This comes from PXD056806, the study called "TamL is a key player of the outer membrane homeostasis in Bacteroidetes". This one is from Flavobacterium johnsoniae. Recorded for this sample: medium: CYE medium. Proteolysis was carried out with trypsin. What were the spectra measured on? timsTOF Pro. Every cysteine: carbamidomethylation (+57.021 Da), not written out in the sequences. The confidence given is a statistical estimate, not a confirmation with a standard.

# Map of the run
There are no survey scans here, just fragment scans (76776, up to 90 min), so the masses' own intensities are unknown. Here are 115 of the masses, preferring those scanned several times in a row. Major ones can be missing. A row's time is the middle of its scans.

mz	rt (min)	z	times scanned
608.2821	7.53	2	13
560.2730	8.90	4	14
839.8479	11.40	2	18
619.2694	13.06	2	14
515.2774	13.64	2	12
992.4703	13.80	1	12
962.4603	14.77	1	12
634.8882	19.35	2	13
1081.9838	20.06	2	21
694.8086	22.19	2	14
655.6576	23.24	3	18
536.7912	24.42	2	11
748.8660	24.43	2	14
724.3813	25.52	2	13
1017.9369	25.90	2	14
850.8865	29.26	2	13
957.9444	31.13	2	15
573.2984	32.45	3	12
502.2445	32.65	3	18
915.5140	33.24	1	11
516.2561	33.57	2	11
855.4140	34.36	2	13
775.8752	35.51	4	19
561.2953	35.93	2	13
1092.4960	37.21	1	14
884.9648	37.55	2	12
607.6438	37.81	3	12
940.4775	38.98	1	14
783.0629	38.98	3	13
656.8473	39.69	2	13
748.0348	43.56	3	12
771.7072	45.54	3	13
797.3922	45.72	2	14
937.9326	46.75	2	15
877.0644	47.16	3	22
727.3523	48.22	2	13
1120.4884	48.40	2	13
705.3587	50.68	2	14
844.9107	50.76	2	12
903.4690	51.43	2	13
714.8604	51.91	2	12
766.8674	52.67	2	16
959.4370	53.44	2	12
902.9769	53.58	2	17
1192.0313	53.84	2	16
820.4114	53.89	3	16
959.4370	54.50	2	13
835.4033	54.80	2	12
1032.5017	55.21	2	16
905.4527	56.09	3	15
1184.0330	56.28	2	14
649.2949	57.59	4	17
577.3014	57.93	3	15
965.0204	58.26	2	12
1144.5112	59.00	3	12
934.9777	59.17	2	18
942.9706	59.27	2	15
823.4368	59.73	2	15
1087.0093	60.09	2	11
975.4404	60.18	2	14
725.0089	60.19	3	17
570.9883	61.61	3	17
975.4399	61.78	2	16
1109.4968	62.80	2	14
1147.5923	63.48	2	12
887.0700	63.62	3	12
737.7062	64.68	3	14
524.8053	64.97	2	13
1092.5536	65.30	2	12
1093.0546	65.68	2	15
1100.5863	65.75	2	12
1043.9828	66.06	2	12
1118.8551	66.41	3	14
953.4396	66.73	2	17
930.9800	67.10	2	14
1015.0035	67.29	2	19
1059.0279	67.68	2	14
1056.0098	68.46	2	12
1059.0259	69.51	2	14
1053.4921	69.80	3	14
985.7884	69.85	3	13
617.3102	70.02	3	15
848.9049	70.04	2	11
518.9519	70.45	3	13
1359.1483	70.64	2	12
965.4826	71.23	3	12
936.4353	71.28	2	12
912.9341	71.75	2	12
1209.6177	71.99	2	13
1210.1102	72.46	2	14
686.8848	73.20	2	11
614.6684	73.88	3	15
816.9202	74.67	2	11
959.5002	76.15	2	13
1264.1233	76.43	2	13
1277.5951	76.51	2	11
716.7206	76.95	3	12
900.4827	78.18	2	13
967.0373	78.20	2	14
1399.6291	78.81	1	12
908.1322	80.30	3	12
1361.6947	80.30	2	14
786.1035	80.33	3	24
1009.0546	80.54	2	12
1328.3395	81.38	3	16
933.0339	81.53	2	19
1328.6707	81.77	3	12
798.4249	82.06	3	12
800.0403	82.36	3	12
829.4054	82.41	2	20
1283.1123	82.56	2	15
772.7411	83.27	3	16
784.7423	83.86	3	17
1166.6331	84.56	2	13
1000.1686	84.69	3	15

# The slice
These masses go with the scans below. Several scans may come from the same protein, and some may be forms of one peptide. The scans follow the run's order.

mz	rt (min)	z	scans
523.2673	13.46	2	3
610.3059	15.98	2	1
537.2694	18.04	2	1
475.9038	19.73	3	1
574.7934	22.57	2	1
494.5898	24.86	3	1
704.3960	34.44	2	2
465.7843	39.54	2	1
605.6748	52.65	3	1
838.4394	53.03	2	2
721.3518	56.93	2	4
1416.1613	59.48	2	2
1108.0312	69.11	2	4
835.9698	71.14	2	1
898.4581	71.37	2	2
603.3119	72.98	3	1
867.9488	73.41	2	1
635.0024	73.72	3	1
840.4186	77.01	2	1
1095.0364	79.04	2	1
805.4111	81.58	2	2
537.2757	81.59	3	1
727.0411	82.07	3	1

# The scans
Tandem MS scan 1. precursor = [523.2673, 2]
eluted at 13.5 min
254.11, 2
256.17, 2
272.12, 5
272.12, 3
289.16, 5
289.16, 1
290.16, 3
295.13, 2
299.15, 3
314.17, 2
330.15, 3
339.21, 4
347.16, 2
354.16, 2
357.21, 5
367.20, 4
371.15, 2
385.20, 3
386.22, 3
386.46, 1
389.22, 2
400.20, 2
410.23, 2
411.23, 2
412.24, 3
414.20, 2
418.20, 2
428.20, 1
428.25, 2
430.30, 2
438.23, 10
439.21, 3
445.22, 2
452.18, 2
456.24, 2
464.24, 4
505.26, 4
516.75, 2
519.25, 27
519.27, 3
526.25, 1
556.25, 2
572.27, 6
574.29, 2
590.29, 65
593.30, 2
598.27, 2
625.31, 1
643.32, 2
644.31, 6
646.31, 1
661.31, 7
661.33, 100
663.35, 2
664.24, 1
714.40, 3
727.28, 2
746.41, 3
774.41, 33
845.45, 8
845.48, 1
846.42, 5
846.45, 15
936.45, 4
Shortlist:
1. EAALAATENR | confident
Explained peaks: 661.33: y6; 590.29: y5; 774.41: y7; 519.25: y4; 438.23: b5-H2O; 845.45: y8; 572.27: y5-H2O; 644.31: y6-NH3; 357.21: a4; 367.20: b4-H2O; 272.12: b3; 385.20: b4; 643.32: y6-H2O; 418.20: y3; 254.11: b3-H2O; 428.25: a5; 400.20: y3-H2O; 456.24: b5; 256.17: int. AAL; 289.16: y2

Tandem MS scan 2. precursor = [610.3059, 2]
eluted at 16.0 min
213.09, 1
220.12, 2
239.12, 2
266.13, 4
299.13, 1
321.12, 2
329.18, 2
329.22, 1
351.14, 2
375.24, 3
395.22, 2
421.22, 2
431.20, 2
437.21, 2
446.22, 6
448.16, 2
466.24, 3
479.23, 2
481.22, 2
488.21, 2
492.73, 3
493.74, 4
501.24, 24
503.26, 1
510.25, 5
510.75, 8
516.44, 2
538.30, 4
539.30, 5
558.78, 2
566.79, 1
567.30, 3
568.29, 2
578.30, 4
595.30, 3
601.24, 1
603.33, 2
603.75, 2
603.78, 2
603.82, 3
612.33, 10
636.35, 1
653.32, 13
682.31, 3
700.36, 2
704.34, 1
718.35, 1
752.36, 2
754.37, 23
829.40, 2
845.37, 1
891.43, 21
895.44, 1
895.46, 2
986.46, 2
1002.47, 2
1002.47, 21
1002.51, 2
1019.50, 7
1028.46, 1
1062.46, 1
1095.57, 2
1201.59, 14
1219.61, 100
Shortlist:
1. SIQHTDYISR | confident
Explained peaks: 1219.61: precursor; 501.24: y8-H2O^2; 754.37: y6; 891.43: y7; 653.32: y5; 1019.50: y8; 446.22: y7^2; 510.25: y8^2; 538.30: y4; 682.31: b6; 375.24: y3; 567.30: b5; 466.24: b4; 437.21: y7-H2O^2; 1002.47: y8-NH3; 329.18: b3; 845.37: b7; 1028.46: b9-NH3; 566.79: y9^2

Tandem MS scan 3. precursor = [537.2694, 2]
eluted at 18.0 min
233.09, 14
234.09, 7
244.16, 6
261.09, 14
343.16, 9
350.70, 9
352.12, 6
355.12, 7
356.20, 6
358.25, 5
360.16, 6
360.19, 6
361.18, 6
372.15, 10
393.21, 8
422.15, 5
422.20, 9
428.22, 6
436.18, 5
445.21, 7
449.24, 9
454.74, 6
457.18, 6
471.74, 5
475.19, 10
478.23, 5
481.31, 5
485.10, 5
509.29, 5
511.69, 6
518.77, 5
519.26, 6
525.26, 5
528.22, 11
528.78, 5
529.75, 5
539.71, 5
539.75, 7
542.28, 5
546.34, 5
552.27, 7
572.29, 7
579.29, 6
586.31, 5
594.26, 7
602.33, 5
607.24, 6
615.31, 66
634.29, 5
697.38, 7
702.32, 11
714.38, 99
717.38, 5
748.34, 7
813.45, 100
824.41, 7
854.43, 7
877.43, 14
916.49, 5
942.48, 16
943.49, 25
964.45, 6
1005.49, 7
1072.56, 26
Shortlist:
1. MEVVNEQPK | confident
Explained peaks: 813.45: y7; 714.38: y6; 615.31: y5; 942.48: y8; 261.09: b2; 233.09: a2; 702.32: b6; 372.15: int. NEQ; 360.16: b3; 244.16: y2; 471.74: y8^2

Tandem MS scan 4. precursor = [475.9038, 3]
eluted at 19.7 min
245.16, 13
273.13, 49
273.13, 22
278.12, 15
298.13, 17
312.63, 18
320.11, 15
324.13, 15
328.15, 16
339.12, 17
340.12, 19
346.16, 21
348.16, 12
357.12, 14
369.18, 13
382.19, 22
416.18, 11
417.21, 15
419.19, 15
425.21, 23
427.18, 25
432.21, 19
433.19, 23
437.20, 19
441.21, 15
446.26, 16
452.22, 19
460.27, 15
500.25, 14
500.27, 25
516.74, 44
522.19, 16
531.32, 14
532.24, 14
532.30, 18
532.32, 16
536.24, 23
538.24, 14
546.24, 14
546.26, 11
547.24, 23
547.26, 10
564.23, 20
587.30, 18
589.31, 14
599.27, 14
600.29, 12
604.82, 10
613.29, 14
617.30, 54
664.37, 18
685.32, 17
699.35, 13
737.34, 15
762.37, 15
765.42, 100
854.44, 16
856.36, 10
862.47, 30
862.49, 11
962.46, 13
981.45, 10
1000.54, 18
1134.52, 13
Shortlist:
1. MSHAHPTFAEAVK | probable
Explained peaks: 765.42: y7; 617.30: int. PTFAEA; 862.47: y8; 427.18: b4; 500.27: y9^2; 536.24: a5; 564.23: b5; 664.37: y6; 446.26: y4; 417.21: int. PTFA; 419.19: int. FAEA; 546.24: b10-H2O^2; 348.16: int. FAE

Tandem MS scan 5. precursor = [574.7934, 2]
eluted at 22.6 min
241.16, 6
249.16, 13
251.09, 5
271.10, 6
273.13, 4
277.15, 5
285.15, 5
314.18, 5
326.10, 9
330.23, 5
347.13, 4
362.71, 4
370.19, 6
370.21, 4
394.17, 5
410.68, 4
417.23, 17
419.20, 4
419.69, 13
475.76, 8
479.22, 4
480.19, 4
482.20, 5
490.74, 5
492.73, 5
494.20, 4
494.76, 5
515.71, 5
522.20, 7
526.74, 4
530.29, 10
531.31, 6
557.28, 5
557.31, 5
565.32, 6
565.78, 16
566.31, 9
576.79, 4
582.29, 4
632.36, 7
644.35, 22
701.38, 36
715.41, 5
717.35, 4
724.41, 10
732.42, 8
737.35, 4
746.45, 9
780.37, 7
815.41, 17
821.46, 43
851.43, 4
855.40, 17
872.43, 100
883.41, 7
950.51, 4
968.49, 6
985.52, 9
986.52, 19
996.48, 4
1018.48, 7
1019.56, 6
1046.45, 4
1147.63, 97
Shortlist:
1. YLGNGNLNAGR | confident
Explained peaks: 872.43: y9; 701.38: y7; 644.35: y6; 417.23: y4; 855.40: y9-NH3; 815.41: y8; 565.78: precursor-H2O^2; 249.16: a2; 530.29: y5; 985.52: y10; 968.49: y10-NH3; 277.15: b2

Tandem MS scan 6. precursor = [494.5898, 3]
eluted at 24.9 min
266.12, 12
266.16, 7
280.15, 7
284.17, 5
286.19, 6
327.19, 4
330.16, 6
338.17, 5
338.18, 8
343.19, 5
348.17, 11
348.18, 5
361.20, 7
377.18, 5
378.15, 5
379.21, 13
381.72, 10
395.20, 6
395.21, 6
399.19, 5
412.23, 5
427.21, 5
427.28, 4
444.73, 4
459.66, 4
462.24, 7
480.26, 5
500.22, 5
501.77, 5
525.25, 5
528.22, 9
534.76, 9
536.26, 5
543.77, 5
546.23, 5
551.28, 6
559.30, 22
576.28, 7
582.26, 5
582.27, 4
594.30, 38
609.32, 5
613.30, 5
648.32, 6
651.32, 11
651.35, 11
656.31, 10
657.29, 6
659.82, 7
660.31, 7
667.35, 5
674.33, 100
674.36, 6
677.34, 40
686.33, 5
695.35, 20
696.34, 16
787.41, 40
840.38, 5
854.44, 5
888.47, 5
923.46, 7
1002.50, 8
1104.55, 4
Shortlist:
1. HQITNTIDFQHK | confident
Explained peaks: 674.33: y5; 787.41: y6; 677.34: b6-H2O; 594.30: b5; 559.30: y4; 695.35: b6; 379.21: b3; 266.12: b2; 348.17: b6^2; 656.31: y5-H2O; 528.22: int. DFQH; 1002.50: y8; 266.16: y2-H2O; 462.24: b8^2; 361.20: b3-H2O; 576.28: b5-H2O; 923.46: b8; 280.15: y4^2; 659.82: b11-NH3^2; 657.29: y5-NH3; 395.20: y3-NH3; 480.26: b4; 543.77: y9-NH3^2; 412.23: y3; 284.17: y2; 667.35: a6; 888.47: y7; 444.73: y7^2

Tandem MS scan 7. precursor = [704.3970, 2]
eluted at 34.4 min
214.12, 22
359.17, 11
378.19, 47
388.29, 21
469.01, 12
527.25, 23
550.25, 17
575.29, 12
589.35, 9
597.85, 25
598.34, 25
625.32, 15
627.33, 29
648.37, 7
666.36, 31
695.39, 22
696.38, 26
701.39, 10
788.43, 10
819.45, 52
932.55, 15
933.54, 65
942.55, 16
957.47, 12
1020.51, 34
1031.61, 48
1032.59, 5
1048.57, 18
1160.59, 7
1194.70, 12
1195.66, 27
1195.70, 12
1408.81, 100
Shortlist:
1. NVYVINSETIKK | probable
Explained peaks: 819.45: y7; 1031.61: y9; 1020.51: b9; 597.85: y10^2; 214.12: b2; 695.39: precursor-H2O^2; 388.29: y3; 932.55: y8; 359.17: b3-H2O; 589.35: b5

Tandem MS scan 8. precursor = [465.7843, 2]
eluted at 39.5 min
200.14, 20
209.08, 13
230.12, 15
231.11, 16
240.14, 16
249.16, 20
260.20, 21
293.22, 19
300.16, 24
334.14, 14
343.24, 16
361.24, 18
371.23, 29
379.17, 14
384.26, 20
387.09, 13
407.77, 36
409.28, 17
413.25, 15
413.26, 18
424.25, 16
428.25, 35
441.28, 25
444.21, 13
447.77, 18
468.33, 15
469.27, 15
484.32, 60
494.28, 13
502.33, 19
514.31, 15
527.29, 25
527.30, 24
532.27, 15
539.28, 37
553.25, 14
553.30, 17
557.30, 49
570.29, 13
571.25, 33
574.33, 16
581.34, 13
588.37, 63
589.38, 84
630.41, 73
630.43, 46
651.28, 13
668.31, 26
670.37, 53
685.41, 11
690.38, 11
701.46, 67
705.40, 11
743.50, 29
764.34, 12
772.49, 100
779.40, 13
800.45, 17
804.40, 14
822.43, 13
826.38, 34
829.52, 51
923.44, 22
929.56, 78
Shortlist:
1. TGAINIITK | confident
Explained peaks: 772.49: y7; 701.46: y6; 588.37: y5; 829.52: y8; 361.24: y3; 553.30: b6-NH3; 343.24: y3-H2O; 230.12: b3

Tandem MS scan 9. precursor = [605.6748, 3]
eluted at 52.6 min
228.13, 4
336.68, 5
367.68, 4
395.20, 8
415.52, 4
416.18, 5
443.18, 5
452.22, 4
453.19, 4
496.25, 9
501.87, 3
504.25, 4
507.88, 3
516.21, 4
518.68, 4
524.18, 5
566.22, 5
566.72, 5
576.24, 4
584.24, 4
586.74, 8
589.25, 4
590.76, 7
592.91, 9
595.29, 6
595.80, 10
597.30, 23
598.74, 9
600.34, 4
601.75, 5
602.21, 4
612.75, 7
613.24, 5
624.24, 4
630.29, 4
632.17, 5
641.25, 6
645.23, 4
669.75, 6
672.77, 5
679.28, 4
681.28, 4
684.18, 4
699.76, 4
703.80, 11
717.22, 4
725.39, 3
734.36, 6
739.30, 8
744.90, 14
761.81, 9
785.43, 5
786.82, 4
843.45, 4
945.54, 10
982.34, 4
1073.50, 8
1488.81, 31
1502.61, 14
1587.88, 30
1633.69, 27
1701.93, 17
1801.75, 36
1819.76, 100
Shortlist: not identified

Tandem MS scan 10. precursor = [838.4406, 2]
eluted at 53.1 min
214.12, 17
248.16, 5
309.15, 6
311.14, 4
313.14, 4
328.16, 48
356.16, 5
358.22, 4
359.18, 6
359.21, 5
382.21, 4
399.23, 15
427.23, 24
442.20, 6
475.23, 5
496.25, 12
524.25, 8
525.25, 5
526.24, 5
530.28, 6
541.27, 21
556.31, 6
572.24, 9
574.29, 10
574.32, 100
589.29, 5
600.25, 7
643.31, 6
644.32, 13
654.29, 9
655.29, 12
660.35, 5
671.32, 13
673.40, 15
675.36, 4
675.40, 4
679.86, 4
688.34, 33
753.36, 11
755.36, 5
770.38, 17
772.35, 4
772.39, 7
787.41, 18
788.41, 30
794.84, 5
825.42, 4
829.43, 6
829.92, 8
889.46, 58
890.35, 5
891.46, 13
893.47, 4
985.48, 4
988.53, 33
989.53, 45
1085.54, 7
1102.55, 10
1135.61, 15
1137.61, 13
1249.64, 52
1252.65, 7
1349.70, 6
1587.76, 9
Shortlist:
1. VNNVNFVTDVPTQTK | confident
Explained peaks: 574.32: y5; 889.46: y8; 1249.64: y11; 328.16: b3; 988.53: y9; 688.34: b6; 788.41: y7; 427.23: b4; 541.27: b5; 787.41: b7; 214.12: b2; 770.38: b7-NH3; 1135.61: y10; 673.40: y6; 399.23: a4; 671.32: b6-NH3; 1102.55: b10; 524.25: b5-NH3; 829.92: precursor-NH3^2; 1085.54: b10-NH3; 829.43: precursor-H2O^2; 556.31: y5-H2O; 442.20: int. NNVN; 475.23: int. NVNF; 660.35: a6; 248.16: y2; 311.14: b3-NH3; 985.48: b9-H2O; 358.22: y3-H2O

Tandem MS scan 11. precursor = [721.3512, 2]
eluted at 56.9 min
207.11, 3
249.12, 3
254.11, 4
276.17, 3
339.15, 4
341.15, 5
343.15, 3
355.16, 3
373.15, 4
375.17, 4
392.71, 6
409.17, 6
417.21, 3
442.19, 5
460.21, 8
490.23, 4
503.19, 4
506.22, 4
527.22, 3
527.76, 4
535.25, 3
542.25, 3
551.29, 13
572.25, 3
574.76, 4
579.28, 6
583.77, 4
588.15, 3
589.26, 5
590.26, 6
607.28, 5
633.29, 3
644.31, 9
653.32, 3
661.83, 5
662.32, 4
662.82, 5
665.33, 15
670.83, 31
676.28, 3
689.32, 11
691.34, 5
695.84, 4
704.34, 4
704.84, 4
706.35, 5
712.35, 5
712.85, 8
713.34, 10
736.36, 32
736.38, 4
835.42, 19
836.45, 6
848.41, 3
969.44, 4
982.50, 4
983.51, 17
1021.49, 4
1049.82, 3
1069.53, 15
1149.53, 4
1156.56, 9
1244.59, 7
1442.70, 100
Shortlist:
1. TPSSSFVADAANFK | confident
Explained peaks: 736.36: y7; 670.83: y13^2; 835.42: y8; 665.33: y6; 1069.53: y10; 1156.56: y11; 460.21: b5; 712.85: precursor-NH3^2; 579.28: a6; 409.17: int. SSSF; 712.35: precursor-H2O^2; 607.28: b6; 706.35: b7; 589.26: b6-H2O; 661.83: y13-H2O^2; 442.19: b5-H2O; 662.82: y13-NH3^2 M+1; 982.50: y9; 506.22: int. PSSSF; 662.32: y13-NH3^2; 355.16: b4-H2O

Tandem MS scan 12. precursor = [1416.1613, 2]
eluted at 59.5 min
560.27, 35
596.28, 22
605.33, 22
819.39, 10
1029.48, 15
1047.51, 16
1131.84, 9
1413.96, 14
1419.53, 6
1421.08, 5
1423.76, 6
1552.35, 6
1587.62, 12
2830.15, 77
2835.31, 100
Shortlist:
1. VSGGASTATSEVAELTYGGTNSADNSGSIK | possible
Explained peaks: 560.27: b7; 605.33: y6; 1047.51: b12; 1029.48: b12-H2O; 819.39: b10

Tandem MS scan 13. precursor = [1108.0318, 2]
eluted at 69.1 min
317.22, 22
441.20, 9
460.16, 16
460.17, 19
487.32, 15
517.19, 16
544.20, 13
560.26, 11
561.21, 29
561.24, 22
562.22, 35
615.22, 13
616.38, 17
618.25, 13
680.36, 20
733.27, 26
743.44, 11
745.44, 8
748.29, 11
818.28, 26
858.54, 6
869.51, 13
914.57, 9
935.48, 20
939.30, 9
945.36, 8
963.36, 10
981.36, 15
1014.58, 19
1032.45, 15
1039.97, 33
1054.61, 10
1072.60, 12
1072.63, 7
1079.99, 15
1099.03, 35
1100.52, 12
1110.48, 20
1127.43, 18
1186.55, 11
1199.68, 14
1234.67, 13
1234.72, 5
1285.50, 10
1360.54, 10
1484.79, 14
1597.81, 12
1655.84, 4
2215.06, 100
Shortlist:
1. DTENTGDTFYGTGIQAGAVLGK | probable
Explained peaks: 1099.03: precursor-H2O^2; 561.21: b5; 733.27: b7; 317.22: y3; 935.48: y19^2; 460.17: b4; 1014.58: y11; 487.32: y5; 981.36: b9; 618.25: b6; 1234.67: y13; 1597.81: y16; 743.44: y8; 963.36: b9-H2O; 1285.50: b12-NH3

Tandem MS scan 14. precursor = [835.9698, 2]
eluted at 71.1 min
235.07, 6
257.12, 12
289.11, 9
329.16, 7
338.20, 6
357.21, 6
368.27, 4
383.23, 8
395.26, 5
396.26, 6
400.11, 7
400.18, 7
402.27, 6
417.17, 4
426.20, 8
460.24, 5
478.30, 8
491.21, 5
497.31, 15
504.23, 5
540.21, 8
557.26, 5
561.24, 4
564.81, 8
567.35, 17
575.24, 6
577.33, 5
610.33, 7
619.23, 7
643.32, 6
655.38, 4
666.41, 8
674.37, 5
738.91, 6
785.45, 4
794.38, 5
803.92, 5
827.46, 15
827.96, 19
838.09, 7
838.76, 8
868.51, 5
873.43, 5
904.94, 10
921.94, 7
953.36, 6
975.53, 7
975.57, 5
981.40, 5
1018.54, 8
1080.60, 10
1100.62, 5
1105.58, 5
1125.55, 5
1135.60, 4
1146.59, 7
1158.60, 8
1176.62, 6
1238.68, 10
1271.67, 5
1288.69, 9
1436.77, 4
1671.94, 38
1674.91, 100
Shortlist:
1. TPLAIAVDNSSSIAALK | probable
Explained peaks: 827.96: precursor-NH3^2 M+1; 567.35: b6; 827.46: precursor-NH3^2; 1288.69: y13; 666.41: b7; 383.23: b4; 1158.60: y12-NH3; 478.30: b5-H2O; 402.27: y4; 1271.67: y13-NH3; 785.45: y16^2

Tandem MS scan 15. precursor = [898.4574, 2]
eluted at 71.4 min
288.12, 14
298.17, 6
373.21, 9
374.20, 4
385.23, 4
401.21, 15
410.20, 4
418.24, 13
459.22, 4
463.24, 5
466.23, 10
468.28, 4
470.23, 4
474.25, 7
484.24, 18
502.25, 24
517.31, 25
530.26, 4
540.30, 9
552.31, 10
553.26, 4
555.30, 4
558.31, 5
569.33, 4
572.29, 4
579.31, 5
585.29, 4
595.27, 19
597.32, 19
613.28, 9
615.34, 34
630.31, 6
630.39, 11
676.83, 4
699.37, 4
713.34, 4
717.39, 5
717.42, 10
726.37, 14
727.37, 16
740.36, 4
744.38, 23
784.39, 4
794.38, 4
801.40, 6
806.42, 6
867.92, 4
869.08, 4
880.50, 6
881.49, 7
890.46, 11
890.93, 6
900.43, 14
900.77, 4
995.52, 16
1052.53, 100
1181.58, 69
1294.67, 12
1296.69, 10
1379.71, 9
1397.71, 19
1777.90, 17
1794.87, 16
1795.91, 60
Shortlist:
1. GETITLEGDYSLVSVGR | confident
Explained peaks: 1052.53: y10; 1181.58: y11; 1795.91: precursor; 615.34: b6; 517.31: y5; 502.25: b5; 744.38: b7; 597.32: b6-H2O; 484.24: b5-H2O; 995.52: y9; 401.21: b4; 288.12: b3; 726.37: b7-H2O; 418.24: y4; 1294.67: y12; 630.39: y6; 717.42: y7; 373.21: a4; 474.25: a5; 801.40: b8; 880.50: y8

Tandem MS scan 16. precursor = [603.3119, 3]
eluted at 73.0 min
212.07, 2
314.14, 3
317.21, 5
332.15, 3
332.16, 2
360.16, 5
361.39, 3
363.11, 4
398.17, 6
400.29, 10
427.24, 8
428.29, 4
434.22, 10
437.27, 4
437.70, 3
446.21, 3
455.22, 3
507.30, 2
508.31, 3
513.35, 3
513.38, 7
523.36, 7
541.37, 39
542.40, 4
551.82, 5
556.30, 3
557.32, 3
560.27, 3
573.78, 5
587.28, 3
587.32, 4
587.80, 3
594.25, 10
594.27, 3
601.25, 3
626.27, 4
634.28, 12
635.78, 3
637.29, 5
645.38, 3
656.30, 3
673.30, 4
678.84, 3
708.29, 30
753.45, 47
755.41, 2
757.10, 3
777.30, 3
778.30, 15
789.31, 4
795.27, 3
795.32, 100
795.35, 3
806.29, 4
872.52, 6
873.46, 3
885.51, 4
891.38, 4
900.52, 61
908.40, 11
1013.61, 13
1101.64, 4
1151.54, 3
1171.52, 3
Shortlist:
1. KVSLIPDFISNCGMAR | confident
Explained peaks: 795.32: y7; 900.52: b8; 753.45: b7; 541.37: b5; 708.29: y6; 778.30: y7-NH3; 1013.61: b9; 634.28: y11^2; 908.40: y8; 434.22: y4; 594.25: y5; 400.29: a4; 523.36: b5-H2O; 872.52: a8; 398.17: y7^2; 360.16: int. PDF; 891.38: y8-NH3; 428.29: b4; 678.84: b12-H2O^2; 777.30: y7-H2O; 560.27: int. PDFIS; 507.30: b9^2

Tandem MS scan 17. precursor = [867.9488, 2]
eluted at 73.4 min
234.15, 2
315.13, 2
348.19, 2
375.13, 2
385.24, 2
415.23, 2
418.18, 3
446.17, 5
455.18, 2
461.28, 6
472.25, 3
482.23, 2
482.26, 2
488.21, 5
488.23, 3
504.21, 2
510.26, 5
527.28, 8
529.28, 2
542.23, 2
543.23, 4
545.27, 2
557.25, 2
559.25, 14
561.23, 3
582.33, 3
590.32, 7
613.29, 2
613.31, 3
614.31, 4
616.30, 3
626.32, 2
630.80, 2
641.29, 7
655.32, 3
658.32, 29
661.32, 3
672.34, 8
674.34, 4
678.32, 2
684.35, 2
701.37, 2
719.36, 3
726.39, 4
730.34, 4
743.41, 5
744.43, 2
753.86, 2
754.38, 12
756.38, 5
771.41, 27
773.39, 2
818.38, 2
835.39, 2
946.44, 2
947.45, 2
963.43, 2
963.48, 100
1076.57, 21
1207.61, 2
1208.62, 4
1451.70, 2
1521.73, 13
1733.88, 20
Shortlist:
1. LVAENMIPFEEINSK as its M+1 isotope | probable
Explained peaks: 963.48: y8; 658.32: b6; 771.41: b7; 1076.57: y9; 1733.88: precursor; 1521.73: y13; 754.38: b7-NH3; 527.28: b5; 590.32: y5; 641.29: b6-NH3; 461.28: y4; 743.41: a7; 510.26: b5-NH3; 446.17: int. AENM; 1208.62: y10 M+1; 730.34: int. PFEEIN; 616.30: int. PFEEI; 719.36: y6; 661.32: y11^2; 947.45: y8-NH3 M+1; 315.13: int. AEN; 375.13: int. ENM; 348.19: y3; 946.44: y8-NH3; 234.15: y2; 482.23: y8^2; 1207.61: y10

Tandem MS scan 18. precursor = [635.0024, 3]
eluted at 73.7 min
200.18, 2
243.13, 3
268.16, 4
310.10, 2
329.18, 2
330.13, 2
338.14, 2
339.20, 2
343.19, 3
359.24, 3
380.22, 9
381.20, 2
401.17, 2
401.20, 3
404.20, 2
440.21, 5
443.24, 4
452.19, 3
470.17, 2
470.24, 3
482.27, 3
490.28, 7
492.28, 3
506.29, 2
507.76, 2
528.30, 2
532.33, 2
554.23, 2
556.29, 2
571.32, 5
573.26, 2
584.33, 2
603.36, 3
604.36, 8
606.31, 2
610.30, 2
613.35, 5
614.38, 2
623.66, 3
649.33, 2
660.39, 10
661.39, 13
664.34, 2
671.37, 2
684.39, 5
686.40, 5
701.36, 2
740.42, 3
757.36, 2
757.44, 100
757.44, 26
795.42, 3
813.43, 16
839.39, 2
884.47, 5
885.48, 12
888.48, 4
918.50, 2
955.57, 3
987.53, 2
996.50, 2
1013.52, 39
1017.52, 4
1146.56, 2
Shortlist: no peptide assigned
Several fragments fit a peptide of similar m/z: KEIELAEAEMPGLMALR [z=3] - 490.28: y4; 603.36: y5; 660.39: y6; 684.39: b6; 757.44: y7; 813.43: b7; 884.47: b8; 888.48: y8; 1013.52: b9; 1017.52: y9

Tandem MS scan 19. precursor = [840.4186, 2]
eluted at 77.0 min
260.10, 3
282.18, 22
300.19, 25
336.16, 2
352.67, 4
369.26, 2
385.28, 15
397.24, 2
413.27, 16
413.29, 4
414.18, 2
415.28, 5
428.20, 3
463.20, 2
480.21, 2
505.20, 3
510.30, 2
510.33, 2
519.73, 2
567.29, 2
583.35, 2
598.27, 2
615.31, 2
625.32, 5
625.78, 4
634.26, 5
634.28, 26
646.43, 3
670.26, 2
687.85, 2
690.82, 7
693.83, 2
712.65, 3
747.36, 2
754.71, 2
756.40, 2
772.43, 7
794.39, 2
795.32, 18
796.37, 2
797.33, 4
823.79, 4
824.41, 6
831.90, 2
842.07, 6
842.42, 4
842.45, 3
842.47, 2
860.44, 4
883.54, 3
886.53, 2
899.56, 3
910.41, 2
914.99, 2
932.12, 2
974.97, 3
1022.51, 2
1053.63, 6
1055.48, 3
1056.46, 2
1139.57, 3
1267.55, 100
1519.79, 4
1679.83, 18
Against scan 16, the neutral mass is about 128.09 Da lighter. Shared peaks include that scan's y7 and y11^2. Shifted by that mass: that scan's b5 to 413.27 (b4 here), b8 to 772.43 (b7 here).
Shortlist:
1. VSLIPDFISNCGMAR | confident
Explained peaks: 1267.55: y11; 634.28: y11^2; 300.19: b3; 282.18: b3-H2O; 1679.83: precursor; 795.32: y7; 413.27: b4; 385.28: a4; 690.82: y12^2; 772.43: b7; 625.78: y11-NH3^2; 1055.48: y9; 260.10: int. GMA; 519.73: y9-NH3^2; 510.33: b5; 747.36: y13^2; 831.90: precursor-NH3^2

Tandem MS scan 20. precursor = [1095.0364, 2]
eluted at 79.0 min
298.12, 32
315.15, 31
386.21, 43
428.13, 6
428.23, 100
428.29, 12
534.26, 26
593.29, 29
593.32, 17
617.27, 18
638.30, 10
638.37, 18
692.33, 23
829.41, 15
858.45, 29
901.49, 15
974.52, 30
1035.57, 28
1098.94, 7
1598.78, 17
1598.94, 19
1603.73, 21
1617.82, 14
Shortlist:
1. WQIYPGIDASYELTEEFK | possible
Explained peaks: 428.23: b3; 298.12: b2-NH3; 315.15: b2; 858.45: b7; 534.26: y4-H2O; 1598.78: y14

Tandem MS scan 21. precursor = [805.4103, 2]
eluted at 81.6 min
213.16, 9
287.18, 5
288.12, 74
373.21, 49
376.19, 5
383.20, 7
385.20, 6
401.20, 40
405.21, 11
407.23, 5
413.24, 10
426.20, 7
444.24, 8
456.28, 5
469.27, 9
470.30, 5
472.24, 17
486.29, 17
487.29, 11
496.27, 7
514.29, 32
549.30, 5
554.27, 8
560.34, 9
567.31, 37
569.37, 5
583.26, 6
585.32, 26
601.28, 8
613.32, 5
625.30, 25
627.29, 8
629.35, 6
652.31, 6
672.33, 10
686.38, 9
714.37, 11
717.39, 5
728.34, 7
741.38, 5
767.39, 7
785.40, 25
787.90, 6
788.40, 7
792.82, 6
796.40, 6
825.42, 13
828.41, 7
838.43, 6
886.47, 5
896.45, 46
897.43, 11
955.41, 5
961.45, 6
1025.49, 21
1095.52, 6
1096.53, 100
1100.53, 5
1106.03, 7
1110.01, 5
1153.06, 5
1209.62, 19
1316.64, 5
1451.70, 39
Shortlist:
1. TADLIAEAVTAMEFK | confident
Explained peaks: 1096.53: y10; 288.12: b3; 373.21: a4; 896.45: y8; 401.20: b4; 567.31: b6-H2O; 514.29: b5; 585.32: b6; 625.30: y5; 785.40: b8; 1025.49: y9; 1209.62: y11; 486.29: a5; 825.42: y7; 405.21: y3-H2O; 714.37: b7; 413.24: int. ADLI; 554.27: y4; 496.27: b5-H2O; 767.39: b8-H2O; 796.40: precursor-H2O^2; 1316.64: b13

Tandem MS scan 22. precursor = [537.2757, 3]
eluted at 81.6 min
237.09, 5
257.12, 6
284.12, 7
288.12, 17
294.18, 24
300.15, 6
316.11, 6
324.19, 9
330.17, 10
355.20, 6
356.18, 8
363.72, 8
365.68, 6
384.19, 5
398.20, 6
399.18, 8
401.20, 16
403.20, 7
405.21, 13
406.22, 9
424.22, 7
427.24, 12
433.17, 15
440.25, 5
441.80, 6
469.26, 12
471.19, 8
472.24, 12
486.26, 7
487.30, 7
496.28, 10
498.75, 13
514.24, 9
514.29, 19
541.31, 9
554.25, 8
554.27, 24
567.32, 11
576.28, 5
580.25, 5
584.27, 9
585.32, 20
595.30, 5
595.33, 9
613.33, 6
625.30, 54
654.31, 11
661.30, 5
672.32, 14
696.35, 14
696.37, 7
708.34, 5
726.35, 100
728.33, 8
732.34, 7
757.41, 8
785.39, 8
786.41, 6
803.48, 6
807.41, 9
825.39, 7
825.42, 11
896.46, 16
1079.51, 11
The same neutral mass as scan 21, at another charge and at about the same time. The peaks in common include scan 21's b3, b4, b5, b6, y4, y5, y7 and y8.
Shortlist:
1. TADLIAEAVTAMEFK | confident
Explained peaks: 726.35: y6; 625.30: y5; 294.18: y2; 554.27: y4; 585.32: b6; 514.29: b5; 288.12: b3; 896.46: y8; 401.20: b4; 433.17: int. TAME; 696.35: b7-H2O; 405.21: y3-H2O; 1079.51: y10-NH3; 567.32: b6-H2O; 825.42: y7; 496.28: b5-H2O; 807.41: y7-H2O; 403.20: int. VTAM; 708.34: y6-H2O

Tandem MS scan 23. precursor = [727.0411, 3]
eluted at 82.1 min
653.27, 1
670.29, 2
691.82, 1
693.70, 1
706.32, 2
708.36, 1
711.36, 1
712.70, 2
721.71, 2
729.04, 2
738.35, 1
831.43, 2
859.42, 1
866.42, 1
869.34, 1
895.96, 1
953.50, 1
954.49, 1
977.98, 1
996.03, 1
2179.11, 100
Shortlist: none found

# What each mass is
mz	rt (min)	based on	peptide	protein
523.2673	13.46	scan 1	EAALAATENR	Dihydrolipoyl dehydrogenase (A5FI10)
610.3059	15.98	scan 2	SIQHTDYISR	ftsA
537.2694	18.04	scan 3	MEVVNEQPK	ftsA
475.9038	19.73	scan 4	MSHAHPTFAEAVK	Dihydrolipoyl dehydrogenase (A5FI10)
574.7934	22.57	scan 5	YLGNGNLNAGR	TonB-dependent receptor (A5FAE6)
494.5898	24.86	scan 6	HQITNTIDFQHK	TonB-dependent receptor (A5FAE6)
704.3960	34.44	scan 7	NVYVINSETIKK	TonB-dependent receptor (A5FAE6)
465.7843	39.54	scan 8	TGAINIITK	TonB-dependent receptor (A5FAE6)
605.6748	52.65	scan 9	unknown	-
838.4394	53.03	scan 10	VNNVNFVTDVPTQTK	Hypothetical lipoprotein (A5FMJ3)
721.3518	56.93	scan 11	TPSSSFVADAANFK	Hypothetical lipoprotein (A5FMJ3)
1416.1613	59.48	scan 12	VSGGASTATSEVAELTYGGTNSADNSGSIK (uncertain)	Hypothetical lipoprotein (A5FMJ3), if the peptide is right
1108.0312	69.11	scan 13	DTENTGDTFYGTGIQAGAVLGK	TonB-dependent receptor (A5FAE6)
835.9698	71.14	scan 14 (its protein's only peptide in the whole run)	TPLAIAVDNSSSIAALK	VWA domain-containing protein (A0A1M5SR50) (rests on one peptide)
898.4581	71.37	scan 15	GETITLEGDYSLVSVGR	Dihydrolipoyl dehydrogenase (A5FI10)
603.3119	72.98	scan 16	KVSLIPDFISNCGMAR	Glu/Leu/Phe/Val dehydrogenase, C terminal (A5FMS4)
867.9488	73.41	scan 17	LVAENMIPFEEINSK as its M+1 isotope	Glu/Leu/Phe/Val dehydrogenase, C terminal (A5FMS4)
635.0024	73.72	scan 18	unknown	-
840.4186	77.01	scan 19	VSLIPDFISNCGMAR	Glu/Leu/Phe/Val dehydrogenase, C terminal (A5FMS4)
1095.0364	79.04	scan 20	WQIYPGIDASYELTEEFK (uncertain)	TonB-dependent receptor (A5FAE6), if the peptide is right
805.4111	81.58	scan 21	TADLIAEAVTAMEFK	Dihydrolipoyl dehydrogenase (A5FI10)
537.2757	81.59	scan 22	TADLIAEAVTAMEFK	Dihydrolipoyl dehydrogenase (A5FI10)
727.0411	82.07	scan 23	unknown	-

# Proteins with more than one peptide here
- Scans 1, 4, 15, 21 and 22: 4 peptides of Dihydrolipoyl dehydrogenase (Fjoh_2133, A5FI10). These scans cover residues 257-273, 418-432 and 441-463 of its 467 residues.
- Scans 2 and 3: 2 peptides of Cell division protein FtsA (ftsA, A5FIX0). These scans cover residues 87-96 and 394-402 of its 470 residues.
- Scans 5, 6, 7, 8 and 13: 5 peptides of TonB-dependent receptor (Fjoh_4821, A5FAE6). These scans cover residues 48-59, 147-155, 175-196, 301-311 and 541-552 of its 621 residues. Scan 20 may belong here too.
- Scans 10 and 11: 2 peptides of Hypothetical lipoprotein (Fjoh_0546, A5FMJ3). These scans cover residues 30-43 and 337-351 of its 392 residues. Scan 12 may belong here too.
- Scans 16, 17 and 19: 3 peptides of Glu/Leu/Phe/Val dehydrogenase, C terminal (Fjoh_0457, A5FMS4). These scans cover residues 265-279 and 338-353 of its 408 residues.